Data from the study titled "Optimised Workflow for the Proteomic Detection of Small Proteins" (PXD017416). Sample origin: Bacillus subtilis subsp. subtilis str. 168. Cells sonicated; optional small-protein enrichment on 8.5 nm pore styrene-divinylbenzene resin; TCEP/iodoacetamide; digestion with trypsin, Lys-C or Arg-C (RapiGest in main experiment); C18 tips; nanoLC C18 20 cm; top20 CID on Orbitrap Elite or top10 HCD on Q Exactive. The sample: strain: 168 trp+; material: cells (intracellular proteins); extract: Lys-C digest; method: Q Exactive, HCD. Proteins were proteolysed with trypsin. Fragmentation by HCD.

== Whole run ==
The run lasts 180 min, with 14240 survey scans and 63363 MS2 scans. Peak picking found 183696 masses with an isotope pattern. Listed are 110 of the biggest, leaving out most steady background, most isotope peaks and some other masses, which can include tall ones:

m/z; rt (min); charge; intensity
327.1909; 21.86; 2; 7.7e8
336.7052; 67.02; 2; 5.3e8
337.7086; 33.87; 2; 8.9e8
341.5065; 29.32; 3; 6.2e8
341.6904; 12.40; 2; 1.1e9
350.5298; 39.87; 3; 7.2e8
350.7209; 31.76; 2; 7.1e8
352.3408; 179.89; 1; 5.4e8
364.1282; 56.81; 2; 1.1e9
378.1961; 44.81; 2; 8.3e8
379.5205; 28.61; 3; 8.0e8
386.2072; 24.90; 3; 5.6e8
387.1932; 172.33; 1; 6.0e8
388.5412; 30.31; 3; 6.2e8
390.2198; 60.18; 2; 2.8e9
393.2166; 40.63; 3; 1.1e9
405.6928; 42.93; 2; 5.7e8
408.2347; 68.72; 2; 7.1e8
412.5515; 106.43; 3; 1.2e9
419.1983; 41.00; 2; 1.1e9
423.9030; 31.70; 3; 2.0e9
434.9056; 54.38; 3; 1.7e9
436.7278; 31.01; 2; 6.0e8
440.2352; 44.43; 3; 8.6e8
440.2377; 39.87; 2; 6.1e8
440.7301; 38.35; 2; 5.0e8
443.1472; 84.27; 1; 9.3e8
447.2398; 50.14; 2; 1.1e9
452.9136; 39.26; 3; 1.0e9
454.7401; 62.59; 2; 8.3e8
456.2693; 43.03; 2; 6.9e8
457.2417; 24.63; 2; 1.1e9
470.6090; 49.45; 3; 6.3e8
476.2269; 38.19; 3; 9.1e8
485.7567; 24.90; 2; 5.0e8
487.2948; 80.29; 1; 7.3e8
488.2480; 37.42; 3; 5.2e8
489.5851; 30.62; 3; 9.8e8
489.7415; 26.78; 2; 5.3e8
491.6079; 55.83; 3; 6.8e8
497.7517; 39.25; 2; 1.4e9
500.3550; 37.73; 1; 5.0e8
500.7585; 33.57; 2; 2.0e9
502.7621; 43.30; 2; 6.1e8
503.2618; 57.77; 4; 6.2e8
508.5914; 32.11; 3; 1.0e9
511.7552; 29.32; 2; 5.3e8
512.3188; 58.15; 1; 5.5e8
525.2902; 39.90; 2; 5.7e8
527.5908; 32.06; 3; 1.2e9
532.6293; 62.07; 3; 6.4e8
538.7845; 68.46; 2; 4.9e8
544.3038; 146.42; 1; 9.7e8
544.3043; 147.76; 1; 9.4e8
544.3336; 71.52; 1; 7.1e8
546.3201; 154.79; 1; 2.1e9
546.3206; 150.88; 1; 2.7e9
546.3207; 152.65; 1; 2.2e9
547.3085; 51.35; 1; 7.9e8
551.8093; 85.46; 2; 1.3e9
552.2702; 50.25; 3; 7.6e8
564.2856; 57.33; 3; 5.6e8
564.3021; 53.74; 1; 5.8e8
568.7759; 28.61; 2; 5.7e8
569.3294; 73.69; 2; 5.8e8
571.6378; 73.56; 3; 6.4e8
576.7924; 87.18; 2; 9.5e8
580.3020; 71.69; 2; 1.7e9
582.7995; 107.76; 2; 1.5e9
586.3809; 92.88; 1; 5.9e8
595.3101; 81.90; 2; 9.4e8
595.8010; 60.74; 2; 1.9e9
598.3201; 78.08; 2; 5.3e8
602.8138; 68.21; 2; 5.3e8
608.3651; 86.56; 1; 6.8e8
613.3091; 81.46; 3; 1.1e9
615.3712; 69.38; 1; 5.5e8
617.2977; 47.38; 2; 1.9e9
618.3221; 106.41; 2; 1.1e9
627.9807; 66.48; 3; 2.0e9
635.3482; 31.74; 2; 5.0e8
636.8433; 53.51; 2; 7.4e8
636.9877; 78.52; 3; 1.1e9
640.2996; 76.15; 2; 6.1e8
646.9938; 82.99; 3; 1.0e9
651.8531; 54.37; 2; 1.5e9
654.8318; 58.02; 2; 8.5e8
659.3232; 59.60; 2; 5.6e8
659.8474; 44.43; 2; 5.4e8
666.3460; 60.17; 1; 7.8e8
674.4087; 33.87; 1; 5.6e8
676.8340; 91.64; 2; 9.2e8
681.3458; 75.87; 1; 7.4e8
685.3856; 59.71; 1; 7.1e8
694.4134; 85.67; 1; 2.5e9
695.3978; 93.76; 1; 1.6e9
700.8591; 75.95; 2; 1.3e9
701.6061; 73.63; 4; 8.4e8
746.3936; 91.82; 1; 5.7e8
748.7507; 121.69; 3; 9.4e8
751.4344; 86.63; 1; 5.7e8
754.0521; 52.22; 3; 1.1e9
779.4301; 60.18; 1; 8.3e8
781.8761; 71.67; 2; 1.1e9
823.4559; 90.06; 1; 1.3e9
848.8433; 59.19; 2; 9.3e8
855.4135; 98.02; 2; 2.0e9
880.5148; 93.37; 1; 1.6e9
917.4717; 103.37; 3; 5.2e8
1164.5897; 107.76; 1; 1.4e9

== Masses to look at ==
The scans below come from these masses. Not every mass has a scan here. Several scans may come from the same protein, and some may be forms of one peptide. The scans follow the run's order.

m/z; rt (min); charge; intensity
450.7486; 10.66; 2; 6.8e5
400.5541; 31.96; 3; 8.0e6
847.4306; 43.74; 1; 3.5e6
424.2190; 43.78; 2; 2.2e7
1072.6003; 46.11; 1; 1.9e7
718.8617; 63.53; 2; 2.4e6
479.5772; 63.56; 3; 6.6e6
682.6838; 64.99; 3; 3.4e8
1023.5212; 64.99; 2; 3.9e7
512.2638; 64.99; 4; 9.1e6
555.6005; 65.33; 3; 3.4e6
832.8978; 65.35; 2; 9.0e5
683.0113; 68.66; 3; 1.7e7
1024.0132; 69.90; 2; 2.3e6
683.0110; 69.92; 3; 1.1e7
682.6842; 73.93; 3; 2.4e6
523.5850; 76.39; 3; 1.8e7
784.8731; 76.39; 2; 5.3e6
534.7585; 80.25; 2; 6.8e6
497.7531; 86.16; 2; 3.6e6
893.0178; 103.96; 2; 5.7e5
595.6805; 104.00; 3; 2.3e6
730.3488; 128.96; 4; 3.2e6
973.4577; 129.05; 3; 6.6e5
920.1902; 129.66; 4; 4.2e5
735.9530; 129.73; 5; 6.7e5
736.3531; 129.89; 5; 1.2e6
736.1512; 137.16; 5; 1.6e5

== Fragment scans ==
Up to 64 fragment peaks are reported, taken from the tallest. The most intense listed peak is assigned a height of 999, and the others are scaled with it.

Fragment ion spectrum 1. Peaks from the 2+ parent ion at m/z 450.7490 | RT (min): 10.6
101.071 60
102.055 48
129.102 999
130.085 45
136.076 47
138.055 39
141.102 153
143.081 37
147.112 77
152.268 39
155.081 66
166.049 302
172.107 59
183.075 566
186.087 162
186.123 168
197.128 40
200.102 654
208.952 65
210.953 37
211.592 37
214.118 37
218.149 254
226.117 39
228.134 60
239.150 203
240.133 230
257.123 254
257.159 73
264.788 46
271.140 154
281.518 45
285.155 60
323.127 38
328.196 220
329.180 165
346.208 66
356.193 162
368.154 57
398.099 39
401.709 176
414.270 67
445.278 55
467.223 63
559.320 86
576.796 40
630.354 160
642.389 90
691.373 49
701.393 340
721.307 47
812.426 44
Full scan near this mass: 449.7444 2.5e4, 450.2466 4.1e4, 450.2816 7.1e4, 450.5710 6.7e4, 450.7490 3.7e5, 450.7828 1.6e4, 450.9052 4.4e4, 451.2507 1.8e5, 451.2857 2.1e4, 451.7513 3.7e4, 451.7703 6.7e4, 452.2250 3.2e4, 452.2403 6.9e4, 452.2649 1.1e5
Possible sequences:
* AQAANVQKA (confidence 99%)
Source protein: Cold shock protein CspC (cspC, P39158)
Annotation: 101.071 is Imm-Q, 172.107 is a2, 183.075 is b2-NH3, 200.102 is b2, 218.149 is y2, 257.123 is int(AAN), 271.140 is b3, 285.155 is int(ANV), 328.196 is y3-H2O, 329.180 is y3-NH3, 346.208 is y3, 356.193 is int(AANV), 445.278 is y4, 559.320 is y5, 630.354 is y6, 701.393 is y7, 812.426 is y8-NH3

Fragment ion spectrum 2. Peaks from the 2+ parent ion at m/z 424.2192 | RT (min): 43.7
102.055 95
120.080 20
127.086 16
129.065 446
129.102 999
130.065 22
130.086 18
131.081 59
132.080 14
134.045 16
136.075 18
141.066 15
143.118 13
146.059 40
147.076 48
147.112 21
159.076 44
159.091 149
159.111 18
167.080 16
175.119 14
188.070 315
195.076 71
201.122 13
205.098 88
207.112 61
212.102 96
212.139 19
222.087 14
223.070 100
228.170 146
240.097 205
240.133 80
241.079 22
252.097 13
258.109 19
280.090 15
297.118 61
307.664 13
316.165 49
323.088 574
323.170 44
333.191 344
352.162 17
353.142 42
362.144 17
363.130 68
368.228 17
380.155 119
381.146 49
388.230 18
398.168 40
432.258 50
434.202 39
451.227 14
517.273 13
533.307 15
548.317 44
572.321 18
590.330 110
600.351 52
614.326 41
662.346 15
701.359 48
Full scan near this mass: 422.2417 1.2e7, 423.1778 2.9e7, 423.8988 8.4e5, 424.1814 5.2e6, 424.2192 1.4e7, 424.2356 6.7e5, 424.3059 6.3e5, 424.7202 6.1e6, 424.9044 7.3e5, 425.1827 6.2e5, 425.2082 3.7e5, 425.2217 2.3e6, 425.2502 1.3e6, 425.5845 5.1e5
Possible sequences:
* EQGTVKW (confidence 99%)
Source protein: Cold shock protein CspC (cspC, P39158)
Annotation: 102.055 is a1, 159.091 is Imm-W, 205.098 is y1, 240.097 is b2-H2O, 241.079 is b2-NH3, 258.109 is b2, 297.118 is b3-H2O, 316.165 is y2-NH3, 333.191 is y2, 398.168 is b4-H2O, 432.258 is y3, 533.307 is y4, 572.321 is y5-H2O, 590.330 is y5, 701.359 is y6-NH3

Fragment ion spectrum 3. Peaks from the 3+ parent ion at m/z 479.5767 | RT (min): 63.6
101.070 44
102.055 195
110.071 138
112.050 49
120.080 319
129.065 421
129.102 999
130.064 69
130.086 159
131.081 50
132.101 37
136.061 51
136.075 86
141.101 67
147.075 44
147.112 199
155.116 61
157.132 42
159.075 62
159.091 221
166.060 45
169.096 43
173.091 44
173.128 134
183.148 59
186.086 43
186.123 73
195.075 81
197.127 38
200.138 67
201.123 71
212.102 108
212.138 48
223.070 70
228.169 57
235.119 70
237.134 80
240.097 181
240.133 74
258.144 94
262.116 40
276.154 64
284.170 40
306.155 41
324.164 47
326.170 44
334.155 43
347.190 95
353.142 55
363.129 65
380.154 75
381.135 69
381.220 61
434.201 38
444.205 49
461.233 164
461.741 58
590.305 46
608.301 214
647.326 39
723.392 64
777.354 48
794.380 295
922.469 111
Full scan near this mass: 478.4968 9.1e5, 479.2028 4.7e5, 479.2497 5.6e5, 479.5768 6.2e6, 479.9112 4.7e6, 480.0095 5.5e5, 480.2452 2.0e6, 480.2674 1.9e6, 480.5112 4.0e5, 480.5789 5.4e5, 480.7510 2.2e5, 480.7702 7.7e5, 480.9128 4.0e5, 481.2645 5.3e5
Possible sequences:
* EQGTVKWFNAEK (confidence 99%)
Source protein: Cold shock protein CspC (cspC, P39158)
Annotation: 101.070 is Imm-Q, 102.055 is a1, 120.080 is Imm-F, 129.102 is y1-H2O, 130.086 is y1-NH3, 147.112 is y1, 159.091 is Imm-W, 240.097 is b2-H2O, 258.144 is y2-H2O, 276.154 is y2, 347.190 is y3, 444.205 is y4-NH3, 461.233 is y4, 461.741 is y7²⁺, 590.305 is y10²⁺, 608.301 is y5, 777.354 is y6-NH3, 794.380 is y6, 922.469 is y7

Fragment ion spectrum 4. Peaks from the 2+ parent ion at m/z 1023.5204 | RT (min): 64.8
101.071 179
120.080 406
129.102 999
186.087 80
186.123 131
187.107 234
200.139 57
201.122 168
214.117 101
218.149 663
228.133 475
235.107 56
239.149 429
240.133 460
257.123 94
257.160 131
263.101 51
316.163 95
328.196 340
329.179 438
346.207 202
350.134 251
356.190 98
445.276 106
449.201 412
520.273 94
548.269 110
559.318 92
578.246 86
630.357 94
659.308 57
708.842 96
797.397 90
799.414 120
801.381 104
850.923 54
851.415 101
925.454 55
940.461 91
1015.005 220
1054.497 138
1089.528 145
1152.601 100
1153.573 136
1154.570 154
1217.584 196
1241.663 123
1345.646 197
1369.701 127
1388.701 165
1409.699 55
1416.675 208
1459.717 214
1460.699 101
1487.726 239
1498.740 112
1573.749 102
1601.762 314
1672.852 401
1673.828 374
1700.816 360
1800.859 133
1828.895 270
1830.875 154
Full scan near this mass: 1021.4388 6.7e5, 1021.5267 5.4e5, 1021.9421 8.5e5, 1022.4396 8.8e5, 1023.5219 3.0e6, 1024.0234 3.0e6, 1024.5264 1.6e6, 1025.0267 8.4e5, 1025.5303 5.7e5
Against scan 1, the neutral mass is about 1145.54 Da heavier. Shared peaks include scan 1's y2, y3, y4, y5 and y6. Shifted by that mass: that scan's b2 to 1345.646 (b13 here), b3 to 1416.675 (b14 here).
Possible sequences:
* VSFDVEQGARGAQAANVQKA (confidence 99%)
Source protein: Cold shock protein CspC (cspC, P39158)
Annotation: 101.071 is Imm-Q, 120.080 is Imm-F, 186.087 is int(QG), 186.123 is int(NV-CO), 187.107 is b2, 200.139 is y2-H2O, 201.122 is y2-NH3, 214.117 is int(NV), 218.149 is y2, 228.133 is int(VQ), 235.107 is int(SF), 257.123 is int(QGA), 257.160 is int(QK), 263.101 is int(FD), 316.163 is b3-H2O, 328.196 is y3-H2O, 329.179 is y3-NH3, 346.207 is y3, 350.134 is int(SFD), 356.190 is int(AANV), 445.276 is y4, 449.201 is b4, 520.273 is a5, 548.269 is b5, 559.318 is y5, 630.357 is y6, 659.308 is b6-H2O, 708.842 is b14²⁺, 799.414 is y16²⁺, 801.381 is b16²⁺, 850.923 is b17²⁺, 1015.005 is prec-NH3²⁺, 1089.528 is b10, 1217.584 is b12, 1241.663 is y13, 1345.646 is b13, 1416.675 is b14, 1459.717 is a15, 1487.726 is b15, 1601.762 is b16, 1700.816 is b17, 1828.895 is b18

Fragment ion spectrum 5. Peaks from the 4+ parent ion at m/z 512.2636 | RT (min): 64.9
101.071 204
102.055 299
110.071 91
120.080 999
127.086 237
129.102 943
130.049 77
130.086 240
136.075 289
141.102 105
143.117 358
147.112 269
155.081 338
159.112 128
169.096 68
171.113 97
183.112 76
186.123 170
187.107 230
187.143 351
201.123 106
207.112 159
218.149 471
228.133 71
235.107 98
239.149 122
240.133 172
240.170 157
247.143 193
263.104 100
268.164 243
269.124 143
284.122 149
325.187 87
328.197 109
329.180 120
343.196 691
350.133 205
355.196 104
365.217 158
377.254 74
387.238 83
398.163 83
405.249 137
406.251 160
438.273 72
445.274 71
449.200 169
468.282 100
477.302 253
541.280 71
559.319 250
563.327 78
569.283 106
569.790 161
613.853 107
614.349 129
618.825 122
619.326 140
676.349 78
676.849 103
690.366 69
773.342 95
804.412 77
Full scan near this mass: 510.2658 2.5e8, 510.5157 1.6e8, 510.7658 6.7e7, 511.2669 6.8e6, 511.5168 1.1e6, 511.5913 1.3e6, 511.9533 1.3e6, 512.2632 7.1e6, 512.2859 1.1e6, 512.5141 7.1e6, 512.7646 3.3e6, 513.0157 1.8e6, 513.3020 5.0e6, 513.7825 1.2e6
Same neutral mass as scan 4, in a different charge state and at about the same time. Shared peaks include scan 4's b2, b4, y2, y4 and y5.
Possible sequences:
* VSFDVEQGARGAQAANVQKA (confidence 90%)
Source protein: Cold shock protein CspC (cspC, P39158)
Annotation: 101.071 is Imm-Q, 102.055 is Imm-E, 120.080 is Imm-F, 159.112 is a2, 169.096 is b2-H2O, 187.107 is b2, 201.123 is y2-NH3, 218.149 is y2, 328.197 is y3-H2O, 329.180 is y3-NH3, 350.133 is int(SFD), 445.274 is y4, 449.200 is b4, 559.319 is y5, 676.849 is y14-NH3²⁺

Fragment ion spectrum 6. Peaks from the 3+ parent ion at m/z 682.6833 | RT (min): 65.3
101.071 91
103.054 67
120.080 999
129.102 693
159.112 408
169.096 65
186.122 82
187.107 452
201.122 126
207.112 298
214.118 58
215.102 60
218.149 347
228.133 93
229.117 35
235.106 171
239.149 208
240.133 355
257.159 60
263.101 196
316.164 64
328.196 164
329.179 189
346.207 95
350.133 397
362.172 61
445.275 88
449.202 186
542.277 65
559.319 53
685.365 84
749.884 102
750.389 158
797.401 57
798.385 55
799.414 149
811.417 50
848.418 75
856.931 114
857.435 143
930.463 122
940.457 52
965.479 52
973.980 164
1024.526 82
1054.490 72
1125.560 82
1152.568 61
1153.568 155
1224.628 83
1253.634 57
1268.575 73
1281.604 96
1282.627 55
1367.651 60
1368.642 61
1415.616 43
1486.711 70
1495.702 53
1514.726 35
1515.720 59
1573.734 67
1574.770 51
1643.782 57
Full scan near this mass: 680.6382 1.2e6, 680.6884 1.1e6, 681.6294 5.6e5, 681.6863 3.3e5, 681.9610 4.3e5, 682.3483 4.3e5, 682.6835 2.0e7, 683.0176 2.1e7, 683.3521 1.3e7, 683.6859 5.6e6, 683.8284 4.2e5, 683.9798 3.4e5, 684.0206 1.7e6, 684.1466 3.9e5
Same neutral mass as scan 4, in a different charge state and at about the same time. Recurring here: that scan's b2, b4, y2, y3, y4, y5 and y16²⁺.
Possible sequences:
* VSFDVEQGARGAQAANVQKA (confidence 99%)
Source protein: Cold shock protein CspC (cspC, P39158)
Annotation: 101.071 is Imm-Q, 120.080 is Imm-F, 159.112 is a2, 169.096 is b2-H2O, 186.122 is int(NV-CO), 187.107 is b2, 201.122 is y2-NH3, 207.112 is int(SF-CO), 214.118 is int(NV), 215.102 is int(DV), 218.149 is y2, 228.133 is int(VQ), 229.117 is int(VE), 235.106 is int(SF), 257.159 is int(QK), 263.101 is int(FD), 316.164 is b3-H2O, 328.196 is y3-H2O, 329.179 is y3-NH3, 346.207 is y3, 350.133 is int(SFD), 362.172 is int(FDV), 445.275 is y4, 449.202 is b4, 559.319 is y5, 685.365 is y14²⁺, 749.884 is y15²⁺, 750.389 is y15²⁺ M+1, 799.414 is y16²⁺, 848.418 is y17-NH3²⁺, 856.931 is y17²⁺, 857.435 is y17²⁺ M+1, 930.463 is y18²⁺, 965.479 is y19-NH3²⁺, 973.980 is y19²⁺, 1224.628 is y13-NH3

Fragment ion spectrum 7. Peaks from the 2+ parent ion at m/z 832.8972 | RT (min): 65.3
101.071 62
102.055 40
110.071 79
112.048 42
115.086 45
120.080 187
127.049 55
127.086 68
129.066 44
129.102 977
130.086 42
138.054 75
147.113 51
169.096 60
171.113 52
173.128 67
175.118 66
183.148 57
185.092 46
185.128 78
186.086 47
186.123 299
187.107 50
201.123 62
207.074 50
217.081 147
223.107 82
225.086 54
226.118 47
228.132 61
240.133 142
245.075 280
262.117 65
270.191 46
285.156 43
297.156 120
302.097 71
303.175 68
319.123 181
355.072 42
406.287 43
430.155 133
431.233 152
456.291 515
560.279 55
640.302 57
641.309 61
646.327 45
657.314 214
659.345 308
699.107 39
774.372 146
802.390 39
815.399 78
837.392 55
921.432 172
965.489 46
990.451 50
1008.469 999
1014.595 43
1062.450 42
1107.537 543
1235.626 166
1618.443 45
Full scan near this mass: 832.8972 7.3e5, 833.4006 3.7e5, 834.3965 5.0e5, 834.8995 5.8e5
Possible sequences:
* DEGQKVSFDVEQGAR (confidence 99%)
Source protein: Cold shock protein CspC (cspC, P39158)
Annotation: 101.071 is Imm-Q, 102.055 is Imm-E, 120.080 is Imm-F, 129.066 is int(GA), 169.096 is int(VS-H2O), 175.118 is y1, 186.086 is int(GQ), 187.107 is int(VS), 217.081 is a2, 245.075 is b2, 302.097 is b3, 303.175 is y3, 430.155 is b4, 431.233 is y4, 560.279 is y5, 657.314 is b6, 659.345 is y6, 774.372 is y7, 921.432 is y8, 990.451 is y9-H2O, 1008.469 is y9, 1107.537 is y10, 1235.626 is y11

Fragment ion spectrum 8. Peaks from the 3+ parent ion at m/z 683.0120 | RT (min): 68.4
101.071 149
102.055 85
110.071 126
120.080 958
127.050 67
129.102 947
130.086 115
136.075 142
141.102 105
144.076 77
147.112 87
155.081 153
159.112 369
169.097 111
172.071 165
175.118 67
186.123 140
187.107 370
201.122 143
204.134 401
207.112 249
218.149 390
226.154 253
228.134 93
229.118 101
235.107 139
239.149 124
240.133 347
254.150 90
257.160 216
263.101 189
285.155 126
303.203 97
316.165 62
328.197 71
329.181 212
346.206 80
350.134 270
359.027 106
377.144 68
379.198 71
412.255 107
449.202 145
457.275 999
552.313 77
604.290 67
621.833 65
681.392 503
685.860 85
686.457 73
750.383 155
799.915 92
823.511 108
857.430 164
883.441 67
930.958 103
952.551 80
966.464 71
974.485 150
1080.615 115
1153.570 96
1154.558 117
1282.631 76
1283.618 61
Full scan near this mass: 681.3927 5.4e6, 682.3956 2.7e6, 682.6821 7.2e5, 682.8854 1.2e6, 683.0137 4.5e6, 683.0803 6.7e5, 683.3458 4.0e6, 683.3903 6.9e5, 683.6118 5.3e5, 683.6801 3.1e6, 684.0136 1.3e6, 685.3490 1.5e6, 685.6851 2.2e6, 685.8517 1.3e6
Possible sequences:
* VSFDVEQGARGAQ(deam)AANVQKA (confidence 45%)
* VSFDVEQGARGAQAAN(deam)VQKA (confidence 35%)
Too few site-determining ions to place the modification firmly.
Source protein: Cold shock protein CspC (cspC, P39158), if the peptide is right
Annotation, assuming the first: 101.071 is Imm-Q, 102.055 is Imm-E, 120.080 is Imm-F, 159.112 is a2, 169.097 is b2-H2O, 187.107 is b2, 201.122 is y2-NH3, 218.149 is y2, 285.155 is int(ANV), 316.165 is b3-H2O, 328.197 is y3-H2O, 329.181 is y3-NH3, 346.206 is y3, 350.134 is int(SFD), 449.202 is b4, 621.833 is y13²⁺, 685.860 is y14²⁺, 750.383 is y15²⁺, 799.915 is y16²⁺, 857.430 is y17²⁺, 930.958 is y18²⁺, 974.485 is y19²⁺

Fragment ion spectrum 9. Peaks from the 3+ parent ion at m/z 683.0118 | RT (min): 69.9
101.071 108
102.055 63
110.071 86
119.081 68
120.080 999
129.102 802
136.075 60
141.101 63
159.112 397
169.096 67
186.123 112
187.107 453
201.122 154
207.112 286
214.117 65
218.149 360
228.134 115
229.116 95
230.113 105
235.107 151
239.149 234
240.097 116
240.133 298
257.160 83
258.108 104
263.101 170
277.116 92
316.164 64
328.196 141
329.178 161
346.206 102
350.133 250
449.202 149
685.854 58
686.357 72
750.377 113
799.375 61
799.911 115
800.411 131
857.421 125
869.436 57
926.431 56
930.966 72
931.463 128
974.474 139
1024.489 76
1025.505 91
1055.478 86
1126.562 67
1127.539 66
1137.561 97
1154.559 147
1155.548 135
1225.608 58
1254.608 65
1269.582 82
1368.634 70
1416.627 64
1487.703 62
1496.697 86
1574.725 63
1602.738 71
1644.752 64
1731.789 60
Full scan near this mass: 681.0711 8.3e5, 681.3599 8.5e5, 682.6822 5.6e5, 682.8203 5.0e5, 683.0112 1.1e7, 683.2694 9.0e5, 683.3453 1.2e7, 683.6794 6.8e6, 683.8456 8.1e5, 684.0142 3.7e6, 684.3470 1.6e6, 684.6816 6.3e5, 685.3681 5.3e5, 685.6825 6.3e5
Possible sequences:
* VSFDVEQGARGAQAAN(deam)VQKA (confidence 45%)
* VSFDVEQGARGAQ(deam)AANVQKA (confidence 35%)
* VSFDVEQ(deam)GARGAQAANVQKA (confidence 15%)
Too few site-determining ions to place the modification firmly.
Source protein: Cold shock protein CspC (cspC, P39158)
Annotation, assuming the first: 101.071 is Imm-Q, 102.055 is Imm-E, 120.080 is Imm-F, 159.112 is a2, 169.096 is b2-H2O, 187.107 is b2, 201.122 is y2-NH3, 207.112 is int(SF-CO), 218.149 is y2, 228.134 is int(VQ), 229.116 is int(VE), 230.113 is int(EQ-CO), 235.107 is int(SF), 240.097 is int(EQ-H2O), 257.160 is int(QK), 258.108 is int(EQ), 263.101 is int(FD), 316.164 is b3-H2O, 328.196 is y3-H2O, 329.178 is y3-NH3, 346.206 is y3, 350.133 is int(SFD), 449.202 is b4, 685.854 is y14²⁺, 686.357 is y14²⁺ M+1, 750.377 is y15²⁺, 799.911 is y16²⁺, 800.411 is y16²⁺ M+1, 857.421 is y17²⁺, 930.966 is y18²⁺, 931.463 is y18²⁺ M+1, 974.474 is y19²⁺, 1225.608 is y13-NH3, 1487.703 is b15, 1602.738 is b16

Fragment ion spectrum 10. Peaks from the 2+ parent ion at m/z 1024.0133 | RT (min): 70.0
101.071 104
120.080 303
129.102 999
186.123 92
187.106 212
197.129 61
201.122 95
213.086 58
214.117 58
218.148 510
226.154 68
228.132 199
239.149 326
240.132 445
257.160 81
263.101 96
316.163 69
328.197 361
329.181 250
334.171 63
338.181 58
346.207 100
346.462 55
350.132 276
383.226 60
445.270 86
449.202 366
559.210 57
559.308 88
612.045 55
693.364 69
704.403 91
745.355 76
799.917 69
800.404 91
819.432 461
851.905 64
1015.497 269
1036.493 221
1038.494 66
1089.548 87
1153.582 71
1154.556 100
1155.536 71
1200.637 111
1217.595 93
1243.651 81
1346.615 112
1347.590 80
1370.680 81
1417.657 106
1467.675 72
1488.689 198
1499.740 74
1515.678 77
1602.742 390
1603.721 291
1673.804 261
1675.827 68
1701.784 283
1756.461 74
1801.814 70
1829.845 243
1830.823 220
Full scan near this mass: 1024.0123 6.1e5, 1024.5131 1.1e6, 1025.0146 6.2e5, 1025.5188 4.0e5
Relative to scan 6, this peptide measures about 0.98 Da heavier. Shared peaks include that scan's b2, b4, y2, y3, y4 and y5. Shifted by that mass, divided by the ion's charge: that scan's y16²⁺ to 799.917.
Possible sequences:
* VSFDVEQGARGAQ(deam)AANVQKA (confidence 90%)
* VSFDVEQ(deam)GARGAQAANVQKA (confidence 10%)
Too few site-determining ions to place the modification firmly.
Source protein: Cold shock protein CspC (cspC, P39158)
Annotation, assuming the first: 101.071 is Imm-Q, 120.080 is Imm-F, 187.106 is b2, 201.122 is y2-NH3, 218.148 is y2, 316.163 is b3-H2O, 328.197 is y3-H2O, 329.181 is y3-NH3, 334.171 is b3, 346.207 is y3, 350.132 is int(SFD), 445.270 is y4, 449.202 is b4, 559.308 is y5, 799.917 is y16²⁺, 1015.497 is prec-NH3²⁺, 1089.548 is b10, 1217.595 is b12, 1346.615 is b13, 1370.680 is y14, 1417.657 is b14, 1488.689 is b15, 1499.740 is y15, 1602.742 is b16, 1673.804 is a17, 1701.784 is b17, 1829.845 is b18

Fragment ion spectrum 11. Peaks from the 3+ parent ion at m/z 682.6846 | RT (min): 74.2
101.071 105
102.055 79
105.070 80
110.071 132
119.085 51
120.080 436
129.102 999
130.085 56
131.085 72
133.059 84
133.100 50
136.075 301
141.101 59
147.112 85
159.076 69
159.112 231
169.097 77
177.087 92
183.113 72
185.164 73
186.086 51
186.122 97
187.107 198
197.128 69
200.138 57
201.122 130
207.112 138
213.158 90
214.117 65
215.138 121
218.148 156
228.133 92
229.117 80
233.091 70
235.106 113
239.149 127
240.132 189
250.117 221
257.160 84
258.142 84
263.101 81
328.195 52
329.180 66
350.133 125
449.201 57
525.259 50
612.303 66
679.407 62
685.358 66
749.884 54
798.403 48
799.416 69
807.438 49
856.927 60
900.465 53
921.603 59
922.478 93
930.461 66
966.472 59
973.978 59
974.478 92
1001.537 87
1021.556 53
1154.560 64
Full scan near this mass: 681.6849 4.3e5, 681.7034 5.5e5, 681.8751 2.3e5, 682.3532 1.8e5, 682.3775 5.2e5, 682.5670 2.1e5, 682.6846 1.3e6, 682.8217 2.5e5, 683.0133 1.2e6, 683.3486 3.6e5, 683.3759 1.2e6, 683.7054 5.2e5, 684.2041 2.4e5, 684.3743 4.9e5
The same precursor as scan 6, but 9 min later. The peaks in common include that scan's b4, y2, y14²⁺, y15²⁺, y16²⁺, y17²⁺, y18²⁺ and y19²⁺.
Possible sequences:
* VSFDVEQGARGAQAANVQKA (confidence 90%)
Source protein: Cold shock protein CspC (cspC, P39158)
Annotation: 101.071 is Imm-Q, 102.055 is Imm-E, 120.080 is Imm-F, 159.112 is a2, 169.097 is b2-H2O, 187.107 is b2, 200.138 is y2-H2O, 201.122 is y2-NH3, 218.148 is y2, 328.195 is y3-H2O, 329.180 is y3-NH3, 350.133 is int(SFD), 449.201 is b4, 685.358 is y14²⁺, 749.884 is y15²⁺, 799.416 is y16²⁺, 856.927 is y17²⁺, 930.461 is y18²⁺, 973.978 is y19²⁺, 974.478 is y19²⁺ M+1

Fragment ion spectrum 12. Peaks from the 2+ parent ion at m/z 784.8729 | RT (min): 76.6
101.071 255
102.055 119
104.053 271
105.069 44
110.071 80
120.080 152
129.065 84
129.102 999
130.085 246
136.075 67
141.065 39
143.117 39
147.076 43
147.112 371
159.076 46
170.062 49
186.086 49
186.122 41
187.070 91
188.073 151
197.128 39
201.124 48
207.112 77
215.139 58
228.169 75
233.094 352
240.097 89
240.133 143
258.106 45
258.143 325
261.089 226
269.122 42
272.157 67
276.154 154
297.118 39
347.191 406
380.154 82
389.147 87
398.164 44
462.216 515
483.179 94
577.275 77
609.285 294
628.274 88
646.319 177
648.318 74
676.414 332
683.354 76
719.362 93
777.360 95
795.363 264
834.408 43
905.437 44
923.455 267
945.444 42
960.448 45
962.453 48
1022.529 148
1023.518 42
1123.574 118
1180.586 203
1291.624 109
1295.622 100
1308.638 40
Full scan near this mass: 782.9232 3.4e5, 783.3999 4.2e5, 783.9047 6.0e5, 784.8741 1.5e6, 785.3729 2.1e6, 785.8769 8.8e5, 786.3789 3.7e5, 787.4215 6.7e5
Compared with scan 3, the neutral mass is about 132.02 Da heavier. Recurring here: scan 3's y1, y2 and y3.
Possible sequences:
* MEQGTVKWFN(deam)AEK (confidence 99%)
Source protein: Cold shock protein CspC (cspC, P39158)
Annotation: 101.071 is Imm-Q, 102.055 is Imm-E, 104.053 is Imm-M, 120.080 is Imm-F, 129.102 is y1-H2O, 130.085 is y1-NH3, 141.065 is int(GT-H2O), 147.112 is y1, 159.076 is int(GT), 186.086 is int(QG), 187.070 is int(N(deam)A), 201.124 is int(TV), 228.169 is int(VK), 233.094 is a2, 240.097 is int(EQ-H2O), 258.106 is int(EQ), 258.143 is y2-H2O, 261.089 is b2, 276.154 is y2, 347.191 is y3, 389.147 is b3, 462.216 is y4, 577.275 is int(KWFN(deam)), 609.285 is y5, 628.274 is b6-H2O, 646.319 is y11-NH3²⁺, 777.360 is y6-H2O, 795.363 is y6, 923.455 is y7, 960.448 is b8, 1022.529 is y8, 1123.574 is y9, 1180.586 is y10, 1291.624 is y11-NH3

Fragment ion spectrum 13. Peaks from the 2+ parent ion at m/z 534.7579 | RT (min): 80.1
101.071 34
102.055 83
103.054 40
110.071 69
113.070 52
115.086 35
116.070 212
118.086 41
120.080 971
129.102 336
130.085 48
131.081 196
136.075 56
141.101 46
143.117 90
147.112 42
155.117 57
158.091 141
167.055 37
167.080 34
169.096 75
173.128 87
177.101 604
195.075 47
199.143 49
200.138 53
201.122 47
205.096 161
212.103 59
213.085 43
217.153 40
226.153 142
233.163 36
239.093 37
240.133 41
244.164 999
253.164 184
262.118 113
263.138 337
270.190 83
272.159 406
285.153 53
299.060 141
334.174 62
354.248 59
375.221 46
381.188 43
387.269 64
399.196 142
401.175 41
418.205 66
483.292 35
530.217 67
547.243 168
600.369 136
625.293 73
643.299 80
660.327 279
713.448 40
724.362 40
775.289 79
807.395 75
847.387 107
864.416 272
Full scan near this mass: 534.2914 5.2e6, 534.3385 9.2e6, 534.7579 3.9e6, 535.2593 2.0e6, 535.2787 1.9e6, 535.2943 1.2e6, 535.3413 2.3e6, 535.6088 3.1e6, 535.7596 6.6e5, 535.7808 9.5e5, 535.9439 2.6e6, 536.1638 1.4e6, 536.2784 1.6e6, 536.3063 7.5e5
Possible sequences:
* GFGFIEREN (confidence 99%)
Source protein: Cold shock protein CspC (cspC, P39158)
Annotation: 102.055 is Imm-E, 120.080 is Imm-F, 177.101 is a2, 205.096 is b2, 262.118 is b3, 401.175 is y3-NH3, 418.205 is y3, 530.217 is y4-NH3, 547.243 is y4, 643.299 is y5-NH3, 660.327 is y5, 807.395 is y6, 847.387 is y7-NH3, 864.416 is y7

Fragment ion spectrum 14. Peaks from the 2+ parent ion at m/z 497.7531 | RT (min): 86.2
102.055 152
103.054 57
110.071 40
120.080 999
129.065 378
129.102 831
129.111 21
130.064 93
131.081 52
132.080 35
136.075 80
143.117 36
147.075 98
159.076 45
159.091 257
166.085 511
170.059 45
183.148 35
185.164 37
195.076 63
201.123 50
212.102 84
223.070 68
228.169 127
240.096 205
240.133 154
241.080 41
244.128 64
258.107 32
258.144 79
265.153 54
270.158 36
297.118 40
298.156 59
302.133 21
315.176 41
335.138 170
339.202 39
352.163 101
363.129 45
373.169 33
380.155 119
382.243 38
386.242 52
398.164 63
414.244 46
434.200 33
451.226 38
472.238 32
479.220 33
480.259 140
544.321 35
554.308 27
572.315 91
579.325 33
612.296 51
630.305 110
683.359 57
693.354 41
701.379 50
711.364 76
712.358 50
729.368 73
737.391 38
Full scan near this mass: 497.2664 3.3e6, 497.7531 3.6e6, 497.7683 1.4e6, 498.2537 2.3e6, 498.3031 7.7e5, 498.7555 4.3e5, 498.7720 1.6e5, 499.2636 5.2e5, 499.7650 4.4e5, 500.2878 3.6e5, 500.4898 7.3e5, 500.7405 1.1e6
Compared with scan 2, this peptide measures about 147.07 Da heavier. Shared peaks include scan 2's b2. Moved by the same mass: that scan's y1 to 352.163 (y2 here), y2 to 480.259 (y3 here), y3 to 579.325 (y4 here), y5 to 737.391 (y6 here).
Possible sequences:
* EQGTVKWF (confidence 98%)
Source protein: Cold shock protein CspC (cspC, P39158)
Annotation: 102.055 is a1, 120.080 is Imm-F, 159.091 is Imm-W, 166.085 is y1, 240.096 is b2-H2O, 240.133 is int(GTV-H2O), 241.080 is b2-NH3, 258.107 is b2, 258.144 is int(GTV), 297.118 is b3-H2O, 352.163 is y2, 398.164 is b4-H2O, 414.244 is int(VKW), 480.259 is y3, 579.325 is y4, 737.391 is y6

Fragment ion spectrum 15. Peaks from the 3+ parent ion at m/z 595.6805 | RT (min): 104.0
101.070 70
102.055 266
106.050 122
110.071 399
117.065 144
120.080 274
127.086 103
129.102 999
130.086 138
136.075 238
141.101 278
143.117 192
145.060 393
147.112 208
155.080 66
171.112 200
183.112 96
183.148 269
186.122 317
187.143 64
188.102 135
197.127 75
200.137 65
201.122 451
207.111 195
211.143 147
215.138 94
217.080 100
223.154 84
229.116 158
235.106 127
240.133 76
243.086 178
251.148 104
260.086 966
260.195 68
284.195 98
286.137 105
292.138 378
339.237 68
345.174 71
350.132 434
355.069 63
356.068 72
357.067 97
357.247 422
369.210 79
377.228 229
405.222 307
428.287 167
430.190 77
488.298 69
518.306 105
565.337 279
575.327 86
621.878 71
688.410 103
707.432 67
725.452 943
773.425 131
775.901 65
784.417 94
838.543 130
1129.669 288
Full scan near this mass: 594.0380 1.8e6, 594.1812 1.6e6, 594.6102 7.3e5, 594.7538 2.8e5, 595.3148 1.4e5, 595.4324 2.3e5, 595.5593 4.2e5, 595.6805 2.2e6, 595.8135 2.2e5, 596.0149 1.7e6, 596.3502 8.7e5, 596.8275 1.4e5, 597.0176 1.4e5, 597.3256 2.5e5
Possible sequences:
* SGDLGILPGHIPTVAPLK (confidence 99%)
Source protein: ATP synthase epsilon chain (atpC, P37812)
Annotation: 110.071 is Imm-H, 117.065 is a2, 129.102 is y1-H2O, 130.086 is y1-NH3, 145.060 is b2, 147.112 is y1, 260.086 is b3, 260.195 is y2, 284.195 is int(LGI), 286.137 is int(GDL), 292.138 is int(PGH), 339.237 is y3-H2O, 357.247 is y3, 369.210 is int(PTVA), 405.222 is int(LPGH), 428.287 is y4, 430.190 is b5, 488.298 is y9²⁺, 565.337 is y11²⁺, 621.878 is y12²⁺, 725.452 is y7, 1129.669 is y11

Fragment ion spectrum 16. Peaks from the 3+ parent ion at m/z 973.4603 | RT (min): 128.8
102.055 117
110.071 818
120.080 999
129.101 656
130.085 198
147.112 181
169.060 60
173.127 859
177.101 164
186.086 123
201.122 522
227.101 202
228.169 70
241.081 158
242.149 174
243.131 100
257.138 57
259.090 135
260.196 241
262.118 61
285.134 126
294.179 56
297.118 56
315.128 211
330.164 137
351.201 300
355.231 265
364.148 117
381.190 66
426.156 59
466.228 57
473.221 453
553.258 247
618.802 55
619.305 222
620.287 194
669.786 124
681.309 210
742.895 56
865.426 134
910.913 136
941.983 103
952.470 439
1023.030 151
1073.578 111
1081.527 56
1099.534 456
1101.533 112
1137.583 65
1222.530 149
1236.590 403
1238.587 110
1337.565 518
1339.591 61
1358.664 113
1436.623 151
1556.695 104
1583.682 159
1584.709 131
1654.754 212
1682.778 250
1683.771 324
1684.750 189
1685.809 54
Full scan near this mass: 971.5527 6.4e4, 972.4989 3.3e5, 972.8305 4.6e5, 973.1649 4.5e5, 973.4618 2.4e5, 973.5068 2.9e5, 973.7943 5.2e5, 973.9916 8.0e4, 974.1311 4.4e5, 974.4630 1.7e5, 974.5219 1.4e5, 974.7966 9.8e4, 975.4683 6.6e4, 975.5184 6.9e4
Possible sequences:
* GFGFIERENGDDVFVHFSAIQSDGFK (confidence 99%)
Source protein: Cold shock protein CspC (cspC, P39158)
Annotation: 102.055 is Imm-E, 110.071 is Imm-H, 120.080 is Imm-F, 129.101 is y1-H2O, 130.085 is y1-NH3, 147.112 is y1, 177.101 is a2, 242.149 is int(IQ), 243.131 is int(IE), 257.138 is int(HF-CO), 262.118 is b3, 285.134 is int(HF), 294.179 is y2, 351.201 is y3, 466.228 is y4, 553.258 is y5, 618.802 is y11²⁺, 681.309 is y6, 865.426 is y8, 952.470 is y9, 1081.527 is y10-H2O, 1099.534 is y10, 1222.530 is b11, 1236.590 is y11, 1337.565 is b12, 1436.623 is b13, 1583.682 is b14, 1682.778 is b15, 1683.771 is b15 M+1

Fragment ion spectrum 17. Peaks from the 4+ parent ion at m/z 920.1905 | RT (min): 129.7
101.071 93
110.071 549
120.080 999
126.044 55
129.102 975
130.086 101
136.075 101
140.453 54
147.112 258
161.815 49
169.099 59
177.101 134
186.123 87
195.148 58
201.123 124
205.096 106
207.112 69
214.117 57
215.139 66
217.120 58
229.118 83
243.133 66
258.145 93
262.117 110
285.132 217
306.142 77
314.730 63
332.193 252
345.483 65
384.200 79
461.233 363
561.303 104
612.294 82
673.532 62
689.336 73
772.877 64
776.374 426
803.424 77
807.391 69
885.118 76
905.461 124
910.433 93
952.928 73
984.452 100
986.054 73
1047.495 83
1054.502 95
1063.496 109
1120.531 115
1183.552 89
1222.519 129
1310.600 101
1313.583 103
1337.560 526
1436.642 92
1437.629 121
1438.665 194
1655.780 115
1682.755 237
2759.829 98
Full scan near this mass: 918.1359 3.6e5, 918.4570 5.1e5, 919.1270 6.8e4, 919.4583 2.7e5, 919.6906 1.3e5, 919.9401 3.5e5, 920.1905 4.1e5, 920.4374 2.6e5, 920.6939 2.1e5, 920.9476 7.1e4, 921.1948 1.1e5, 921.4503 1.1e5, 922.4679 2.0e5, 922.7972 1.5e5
Possible sequences:
* GFGFIERENGDDVFVHFSAIQSDGFKSLDEGQK as its M+2 isotope (confidence 90%)
Source protein: Cold shock protein CspC (cspC, P39158)
Annotation: 101.071 is Imm-Q, 110.071 is Imm-H, 120.080 is Imm-F, 129.102 is y1-H2O, 130.086 is y1-NH3, 147.112 is y1, 177.101 is a2, 201.123 is int(SL), 205.096 is b2, 215.139 is int(IE-CO), 229.118 is int(LD), 243.133 is int(IE), 258.145 is y2-NH3, 262.117 is b3, 285.132 is int(HF), 306.142 is int(FSA), 332.193 is y3, 384.200 is int(FVH), 461.233 is y4, 612.294 is y11²⁺, 689.336 is y6, 776.374 is y7, 910.433 is b16²⁺, 1120.531 is y20²⁺, 1183.552 is b21²⁺, 1222.519 is b11, 1310.600 is y12, 1337.560 is b12, 1436.642 is b13, 1438.665 is y13, 1682.755 is b15

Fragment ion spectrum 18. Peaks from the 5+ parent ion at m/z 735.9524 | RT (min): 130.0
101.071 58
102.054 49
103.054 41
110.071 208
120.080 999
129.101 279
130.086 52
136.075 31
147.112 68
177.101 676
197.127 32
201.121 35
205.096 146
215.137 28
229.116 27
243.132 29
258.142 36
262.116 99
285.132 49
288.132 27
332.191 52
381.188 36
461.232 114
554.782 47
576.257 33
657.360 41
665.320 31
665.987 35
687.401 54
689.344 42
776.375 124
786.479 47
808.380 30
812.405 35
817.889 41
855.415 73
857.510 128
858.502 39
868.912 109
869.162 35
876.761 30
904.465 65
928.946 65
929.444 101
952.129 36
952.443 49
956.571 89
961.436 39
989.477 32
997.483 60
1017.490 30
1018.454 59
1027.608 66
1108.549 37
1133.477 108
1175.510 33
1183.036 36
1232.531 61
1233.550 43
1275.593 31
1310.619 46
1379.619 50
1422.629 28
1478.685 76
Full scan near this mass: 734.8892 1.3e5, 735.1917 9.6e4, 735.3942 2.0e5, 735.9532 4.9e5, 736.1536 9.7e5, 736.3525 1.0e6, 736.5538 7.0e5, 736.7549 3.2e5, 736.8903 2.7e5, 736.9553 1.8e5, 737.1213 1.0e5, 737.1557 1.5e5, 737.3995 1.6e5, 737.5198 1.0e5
Against scan 16, the neutral mass is about 757.37 Da heavier. Recurring here: scan 16's b3 and y1. Shifted by that mass, divided by the ion's charge: that scan's y3 to 1108.549 (y10 here), y5 to 1310.619 (y12 here), y11²⁺ to 997.483 (y18²⁺ here).
Possible sequences:
* GFGFIERENGDDVFVHFSAIQSDGFKSLDEGQK (confidence 90%)
Source protein: Cold shock protein CspC (cspC, P39158)
Annotation: 101.071 is Imm-Q, 102.054 is Imm-E, 110.071 is Imm-H, 120.080 is Imm-F, 129.101 is y1-H2O, 130.086 is y1-NH3, 147.112 is y1, 177.101 is a2, 201.121 is int(SL), 205.096 is b2, 215.137 is int(IE-CO), 229.116 is int(LD), 243.132 is int(IE), 258.142 is y2-NH3, 262.116 is b3, 285.132 is int(HF), 332.191 is y3, 461.232 is y4, 554.782 is y10²⁺, 576.257 is y5, 665.320 is y18³⁺, 689.344 is y6, 776.375 is y7, 855.415 is y16²⁺, 904.465 is y8, 928.946 is y17²⁺, 929.444 is y17²⁺ M+1, 997.483 is y18²⁺, 1018.454 is b18-H2O²⁺, 1108.549 is y10, 1275.593 is b23-H2O²⁺, 1310.619 is y12

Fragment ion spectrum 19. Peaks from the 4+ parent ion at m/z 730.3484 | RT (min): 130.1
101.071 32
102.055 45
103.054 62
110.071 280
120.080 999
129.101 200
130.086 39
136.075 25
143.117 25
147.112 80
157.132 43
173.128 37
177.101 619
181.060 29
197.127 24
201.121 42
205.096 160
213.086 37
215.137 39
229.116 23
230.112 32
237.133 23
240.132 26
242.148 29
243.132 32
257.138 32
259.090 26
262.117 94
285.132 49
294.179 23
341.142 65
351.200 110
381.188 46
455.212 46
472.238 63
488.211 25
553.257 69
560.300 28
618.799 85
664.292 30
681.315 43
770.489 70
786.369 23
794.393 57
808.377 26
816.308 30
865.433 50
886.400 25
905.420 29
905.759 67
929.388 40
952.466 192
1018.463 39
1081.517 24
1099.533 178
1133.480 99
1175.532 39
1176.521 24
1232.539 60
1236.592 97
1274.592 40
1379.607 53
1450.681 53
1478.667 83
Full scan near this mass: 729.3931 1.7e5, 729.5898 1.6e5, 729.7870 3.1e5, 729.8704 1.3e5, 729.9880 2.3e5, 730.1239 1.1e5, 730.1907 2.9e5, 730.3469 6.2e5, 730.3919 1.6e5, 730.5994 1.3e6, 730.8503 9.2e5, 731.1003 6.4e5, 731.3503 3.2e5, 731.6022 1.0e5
The same neutral mass as scan 16, in a different charge state. Recurring here: scan 16's y3, y5, y6, y8, y9, y10, y11 and y11²⁺.
Possible sequences:
* GFGFIERENGDDVFVHFSAIQSDGFK (confidence 90%)
Source protein: Cold shock protein CspC (cspC, P39158)
Annotation: 101.071 is Imm-Q, 102.055 is Imm-E, 110.071 is Imm-H, 120.080 is Imm-F, 129.101 is y1-H2O, 130.086 is y1-NH3, 147.112 is y1, 177.101 is a2, 205.096 is b2, 215.137 is int(IE-CO), 237.133 is int(VH), 242.148 is int(IQ), 243.132 is int(IE), 257.138 is int(HF-CO), 262.117 is b3, 285.132 is int(HF), 294.179 is y2, 351.200 is y3, 553.257 is y5, 618.799 is y11²⁺, 664.292 is y6-NH3, 681.315 is y6, 794.393 is y7, 865.433 is y8, 905.420 is y24³⁺, 905.759 is y24³⁺ M+1, 952.466 is y9, 1018.463 is b18-H2O²⁺, 1081.517 is y10-H2O, 1099.533 is y10, 1236.592 is y11

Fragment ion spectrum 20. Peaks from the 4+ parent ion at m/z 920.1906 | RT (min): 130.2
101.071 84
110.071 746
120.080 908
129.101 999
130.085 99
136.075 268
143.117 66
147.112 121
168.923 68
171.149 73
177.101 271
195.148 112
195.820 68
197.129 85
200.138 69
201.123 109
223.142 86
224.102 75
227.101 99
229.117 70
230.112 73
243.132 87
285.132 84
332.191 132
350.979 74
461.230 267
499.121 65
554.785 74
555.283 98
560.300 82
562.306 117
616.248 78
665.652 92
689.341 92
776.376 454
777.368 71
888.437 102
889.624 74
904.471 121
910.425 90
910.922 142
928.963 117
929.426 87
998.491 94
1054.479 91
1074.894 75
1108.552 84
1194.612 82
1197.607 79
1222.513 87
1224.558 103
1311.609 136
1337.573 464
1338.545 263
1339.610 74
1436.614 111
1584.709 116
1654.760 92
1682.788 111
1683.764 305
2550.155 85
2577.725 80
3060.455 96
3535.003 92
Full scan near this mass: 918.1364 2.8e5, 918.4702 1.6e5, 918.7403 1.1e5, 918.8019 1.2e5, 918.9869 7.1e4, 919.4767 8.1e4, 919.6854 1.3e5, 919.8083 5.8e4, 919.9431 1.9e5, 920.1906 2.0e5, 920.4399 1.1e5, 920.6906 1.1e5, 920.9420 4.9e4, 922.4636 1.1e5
Possible sequences:
* GFGFIERENGDDVFVHFSAIQSDGFKSLDEGQK as its M+2 isotope (confidence 80%)
* GFGFIEREN(deam)GDDVFVHFSAIQSDGFKSLDEGQK as its M+1 isotope (confidence 10%)
Either deamidation, or the instrument picked a heavier isotope.
Source protein: Cold shock protein CspC (cspC, P39158)
Annotation, assuming the first: 101.071 is Imm-Q, 110.071 is Imm-H, 120.080 is Imm-F, 129.101 is y1-H2O, 130.085 is y1-NH3, 147.112 is y1, 177.101 is a2, 201.123 is int(SL), 229.117 is int(LD), 243.132 is int(IE), 285.132 is int(HF), 332.191 is y3, 461.230 is y4, 554.785 is y10²⁺, 555.283 is y10²⁺ M+1, 689.341 is y6, 776.376 is y7, 904.471 is y8, 910.425 is b16²⁺, 910.922 is b16²⁺ M+1, 928.963 is y17²⁺, 1054.479 is b19-NH3²⁺, 1108.552 is y10, 1337.573 is b12, 1682.788 is b15, 2550.155 is b23-H2O

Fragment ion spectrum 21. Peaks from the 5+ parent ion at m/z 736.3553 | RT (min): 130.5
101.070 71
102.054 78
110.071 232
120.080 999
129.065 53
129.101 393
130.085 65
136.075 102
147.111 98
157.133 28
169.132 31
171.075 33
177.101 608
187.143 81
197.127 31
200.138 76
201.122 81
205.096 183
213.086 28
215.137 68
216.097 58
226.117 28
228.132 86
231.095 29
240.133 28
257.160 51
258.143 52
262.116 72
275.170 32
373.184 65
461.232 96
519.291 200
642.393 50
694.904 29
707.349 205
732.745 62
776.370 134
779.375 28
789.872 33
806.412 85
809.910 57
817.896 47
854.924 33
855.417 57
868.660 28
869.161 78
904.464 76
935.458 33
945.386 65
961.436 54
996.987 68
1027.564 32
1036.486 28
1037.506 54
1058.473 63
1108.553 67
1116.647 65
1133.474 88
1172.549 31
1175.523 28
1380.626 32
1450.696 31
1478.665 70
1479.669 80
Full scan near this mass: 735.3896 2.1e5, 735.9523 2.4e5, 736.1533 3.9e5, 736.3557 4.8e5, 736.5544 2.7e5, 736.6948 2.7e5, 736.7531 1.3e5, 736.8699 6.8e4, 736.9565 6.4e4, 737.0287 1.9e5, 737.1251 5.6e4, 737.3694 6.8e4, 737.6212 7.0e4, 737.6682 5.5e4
Possible sequences:
* GFGFIERENGDDVFVHFSAIQSDGFKSLDEGQK as its M+2 isotope (confidence 85%)
Source protein: Cold shock protein CspC (cspC, P39158)
Annotation: 101.070 is Imm-Q, 102.054 is Imm-E, 110.071 is Imm-H, 120.080 is Imm-F, 129.101 is y1-H2O, 130.085 is y1-NH3, 147.111 is y1, 177.101 is a2, 201.122 is int(SL), 205.096 is b2, 216.097 is int(QS), 257.160 is y2-H2O, 258.143 is y2-NH3, 262.116 is b3, 275.170 is y2, 461.232 is y4, 776.370 is y7, 855.417 is y16²⁺, 904.464 is y8, 1108.553 is y10

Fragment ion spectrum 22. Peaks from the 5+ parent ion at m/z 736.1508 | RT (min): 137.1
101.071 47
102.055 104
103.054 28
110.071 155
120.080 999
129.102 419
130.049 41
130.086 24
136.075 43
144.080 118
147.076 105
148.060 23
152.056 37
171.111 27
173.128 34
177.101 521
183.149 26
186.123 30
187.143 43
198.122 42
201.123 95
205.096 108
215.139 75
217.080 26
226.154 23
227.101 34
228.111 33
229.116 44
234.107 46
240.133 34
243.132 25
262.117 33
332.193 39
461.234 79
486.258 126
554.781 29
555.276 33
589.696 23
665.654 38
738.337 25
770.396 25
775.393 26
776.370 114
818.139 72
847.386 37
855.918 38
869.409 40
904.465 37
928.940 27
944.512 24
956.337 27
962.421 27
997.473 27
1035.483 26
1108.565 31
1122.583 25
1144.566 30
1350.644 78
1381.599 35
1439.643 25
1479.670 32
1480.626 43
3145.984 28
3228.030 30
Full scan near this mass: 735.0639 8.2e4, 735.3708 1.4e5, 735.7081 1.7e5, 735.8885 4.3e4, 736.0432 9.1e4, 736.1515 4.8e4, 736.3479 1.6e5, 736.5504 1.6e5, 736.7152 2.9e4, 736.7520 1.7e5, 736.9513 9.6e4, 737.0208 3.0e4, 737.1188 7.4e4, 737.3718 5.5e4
Compared with scan 18, the neutral mass is about 0.99 Da heavier. Recurring here: scan 18's y3, y4, y7, y8, y10, y10²⁺, y17²⁺ and y18²⁺.
Possible sequences:
* GFGFIEREN(deam)GDDVFVHFSAIQSDGFKSLDEGQK (confidence 60%)
* GFGFIERENGDDVFVHFSAIQSDGFKSLDEGQK as its M+1 isotope (confidence 20%)
* GFGFIERENGDDVFVHFSAIQ(deam)SDGFKSLDEGQK (confidence 5%)
Source protein: Cold shock protein CspC (cspC, P39158)
Annotation, assuming the first: 101.071 is Imm-Q, 102.055 is Imm-E, 110.071 is Imm-H, 120.080 is Imm-F, 129.102 is y1-H2O, 130.086 is y1-NH3, 173.128 is int(SL-CO), 177.101 is a2, 201.123 is int(SL), 205.096 is b2, 215.139 is int(IE-CO), 229.116 is int(LD), 243.132 is int(IE), 262.117 is b3, 332.193 is y3, 461.234 is y4, 554.781 is y10²⁺, 776.370 is y7, 904.465 is y8, 928.940 is y17²⁺, 997.473 is y18²⁺, 1108.565 is y10

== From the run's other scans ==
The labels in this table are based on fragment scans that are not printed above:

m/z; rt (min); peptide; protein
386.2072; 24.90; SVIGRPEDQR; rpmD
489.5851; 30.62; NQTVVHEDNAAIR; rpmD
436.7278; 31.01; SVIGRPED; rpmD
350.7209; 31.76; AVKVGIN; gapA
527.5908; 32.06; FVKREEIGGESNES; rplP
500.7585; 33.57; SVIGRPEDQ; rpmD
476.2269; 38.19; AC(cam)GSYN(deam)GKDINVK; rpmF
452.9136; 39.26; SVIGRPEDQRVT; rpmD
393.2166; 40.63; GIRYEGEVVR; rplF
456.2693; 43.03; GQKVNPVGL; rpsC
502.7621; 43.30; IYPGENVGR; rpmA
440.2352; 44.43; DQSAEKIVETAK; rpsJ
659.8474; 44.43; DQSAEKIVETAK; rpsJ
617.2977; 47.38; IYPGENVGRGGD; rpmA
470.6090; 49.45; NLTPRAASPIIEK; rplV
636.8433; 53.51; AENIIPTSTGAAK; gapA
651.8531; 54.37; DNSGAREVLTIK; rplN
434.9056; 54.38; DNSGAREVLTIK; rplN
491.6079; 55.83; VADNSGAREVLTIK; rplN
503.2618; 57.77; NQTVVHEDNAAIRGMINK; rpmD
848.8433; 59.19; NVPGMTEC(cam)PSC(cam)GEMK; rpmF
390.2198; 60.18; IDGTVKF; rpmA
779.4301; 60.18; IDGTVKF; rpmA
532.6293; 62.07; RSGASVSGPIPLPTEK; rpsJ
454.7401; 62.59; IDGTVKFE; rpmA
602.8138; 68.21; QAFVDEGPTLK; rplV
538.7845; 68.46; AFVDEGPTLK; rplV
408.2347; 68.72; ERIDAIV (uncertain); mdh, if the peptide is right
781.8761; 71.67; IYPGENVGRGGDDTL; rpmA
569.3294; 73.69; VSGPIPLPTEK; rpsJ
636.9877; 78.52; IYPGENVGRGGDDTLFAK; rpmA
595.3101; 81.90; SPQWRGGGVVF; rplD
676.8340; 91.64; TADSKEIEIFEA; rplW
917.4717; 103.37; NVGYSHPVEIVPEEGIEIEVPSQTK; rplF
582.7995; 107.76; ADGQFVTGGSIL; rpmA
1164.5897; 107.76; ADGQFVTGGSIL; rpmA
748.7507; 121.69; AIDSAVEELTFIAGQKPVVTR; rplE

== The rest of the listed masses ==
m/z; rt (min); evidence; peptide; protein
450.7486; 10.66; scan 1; AQAANVQKA; cspC
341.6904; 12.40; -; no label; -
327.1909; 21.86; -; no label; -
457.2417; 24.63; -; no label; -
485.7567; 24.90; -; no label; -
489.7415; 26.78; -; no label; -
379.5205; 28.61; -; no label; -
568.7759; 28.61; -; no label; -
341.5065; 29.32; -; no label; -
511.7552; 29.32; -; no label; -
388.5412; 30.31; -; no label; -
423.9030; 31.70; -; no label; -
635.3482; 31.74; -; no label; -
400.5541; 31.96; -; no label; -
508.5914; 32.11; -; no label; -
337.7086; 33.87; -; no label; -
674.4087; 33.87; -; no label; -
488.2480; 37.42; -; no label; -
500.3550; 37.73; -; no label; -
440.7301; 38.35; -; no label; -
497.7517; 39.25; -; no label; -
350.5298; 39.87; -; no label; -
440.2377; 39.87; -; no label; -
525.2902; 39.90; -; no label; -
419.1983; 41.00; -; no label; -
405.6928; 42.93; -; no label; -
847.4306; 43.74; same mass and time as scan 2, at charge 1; EQGTVKW; cspC
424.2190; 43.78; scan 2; EQGTVKW; cspC
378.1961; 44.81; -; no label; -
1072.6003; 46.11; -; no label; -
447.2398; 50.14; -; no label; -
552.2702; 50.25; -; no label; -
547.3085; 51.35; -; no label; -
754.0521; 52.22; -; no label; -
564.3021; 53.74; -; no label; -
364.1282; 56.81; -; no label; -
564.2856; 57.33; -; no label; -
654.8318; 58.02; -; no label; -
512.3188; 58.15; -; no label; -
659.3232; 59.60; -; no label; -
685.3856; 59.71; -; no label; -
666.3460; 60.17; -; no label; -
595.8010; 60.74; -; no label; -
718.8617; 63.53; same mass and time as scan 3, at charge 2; EQGTVKWFNAEK; cspC
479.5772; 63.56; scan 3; EQGTVKWFNAEK; cspC
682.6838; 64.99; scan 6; VSFDVEQGARGAQAANVQKA; cspC
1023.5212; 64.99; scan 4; VSFDVEQGARGAQAANVQKA; cspC
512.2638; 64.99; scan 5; VSFDVEQGARGAQAANVQKA; cspC
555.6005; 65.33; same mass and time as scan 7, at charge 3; DEGQKVSFDVEQGAR; cspC
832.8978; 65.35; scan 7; DEGQKVSFDVEQGAR; cspC
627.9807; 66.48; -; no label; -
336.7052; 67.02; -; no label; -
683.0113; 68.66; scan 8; VSFDVEQGARGAQ(deam)AANVQKA (only a guess); cspC, if the peptide is right
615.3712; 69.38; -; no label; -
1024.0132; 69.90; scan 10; VSFDVEQGARGAQ(deam)AANVQKA (site uncertain); cspC
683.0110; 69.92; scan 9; VSFDVEQGARGAQAAN(deam)VQKA (site uncertain); cspC
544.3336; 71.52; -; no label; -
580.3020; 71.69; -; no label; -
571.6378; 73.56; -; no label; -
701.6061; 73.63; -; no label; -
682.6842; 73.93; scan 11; VSFDVEQGARGAQAANVQKA; cspC
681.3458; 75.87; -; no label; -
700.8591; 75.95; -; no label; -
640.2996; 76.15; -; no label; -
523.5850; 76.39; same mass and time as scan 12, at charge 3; MEQGTVKWFN(deam)AEK; cspC
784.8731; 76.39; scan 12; MEQGTVKWFN(deam)AEK; cspC
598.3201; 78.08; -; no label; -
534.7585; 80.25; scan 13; GFGFIEREN; cspC
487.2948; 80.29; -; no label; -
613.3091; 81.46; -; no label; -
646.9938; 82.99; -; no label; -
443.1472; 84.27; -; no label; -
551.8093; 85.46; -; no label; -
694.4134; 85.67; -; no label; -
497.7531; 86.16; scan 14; EQGTVKWF; cspC
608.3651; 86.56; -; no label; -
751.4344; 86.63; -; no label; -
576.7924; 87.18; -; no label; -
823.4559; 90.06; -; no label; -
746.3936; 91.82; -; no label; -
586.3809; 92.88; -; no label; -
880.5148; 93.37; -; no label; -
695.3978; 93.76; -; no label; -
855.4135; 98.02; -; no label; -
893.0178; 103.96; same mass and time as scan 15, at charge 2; SGDLGILPGHIPTVAPLK; atpC
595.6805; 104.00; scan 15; SGDLGILPGHIPTVAPLK; atpC
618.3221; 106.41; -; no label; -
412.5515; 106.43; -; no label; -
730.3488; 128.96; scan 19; GFGFIERENGDDVFVHFSAIQSDGFK; cspC
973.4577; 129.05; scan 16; GFGFIERENGDDVFVHFSAIQSDGFK; cspC
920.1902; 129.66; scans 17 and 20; GFGFIERENGDDVFVHFSAIQSDGFKSLDEGQK as its M+2 isotope; cspC
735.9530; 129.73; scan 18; GFGFIERENGDDVFVHFSAIQSDGFKSLDEGQK; cspC
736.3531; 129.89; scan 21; GFGFIERENGDDVFVHFSAIQSDGFKSLDEGQK as its M+2 isotope; cspC
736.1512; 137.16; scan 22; GFGFIEREN(deam)GDDVFVHFSAIQSDGFKSLDEGQK (modification uncertain); cspC
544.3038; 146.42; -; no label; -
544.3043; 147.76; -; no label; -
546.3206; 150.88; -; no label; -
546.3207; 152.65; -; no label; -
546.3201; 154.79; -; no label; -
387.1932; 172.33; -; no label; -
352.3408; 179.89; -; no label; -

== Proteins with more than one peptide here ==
- Scans 1, 2, 3, 4, 5, 6, 7, 9, 10, 11, 12, 13, 14, 16, 17, 18, 19, 20, 21 and 22: 10 peptides of Cold shock protein CspC (cspC, P39158). These scans cover residues 1-66 of its 66 residues. Scan 8 may belong here too.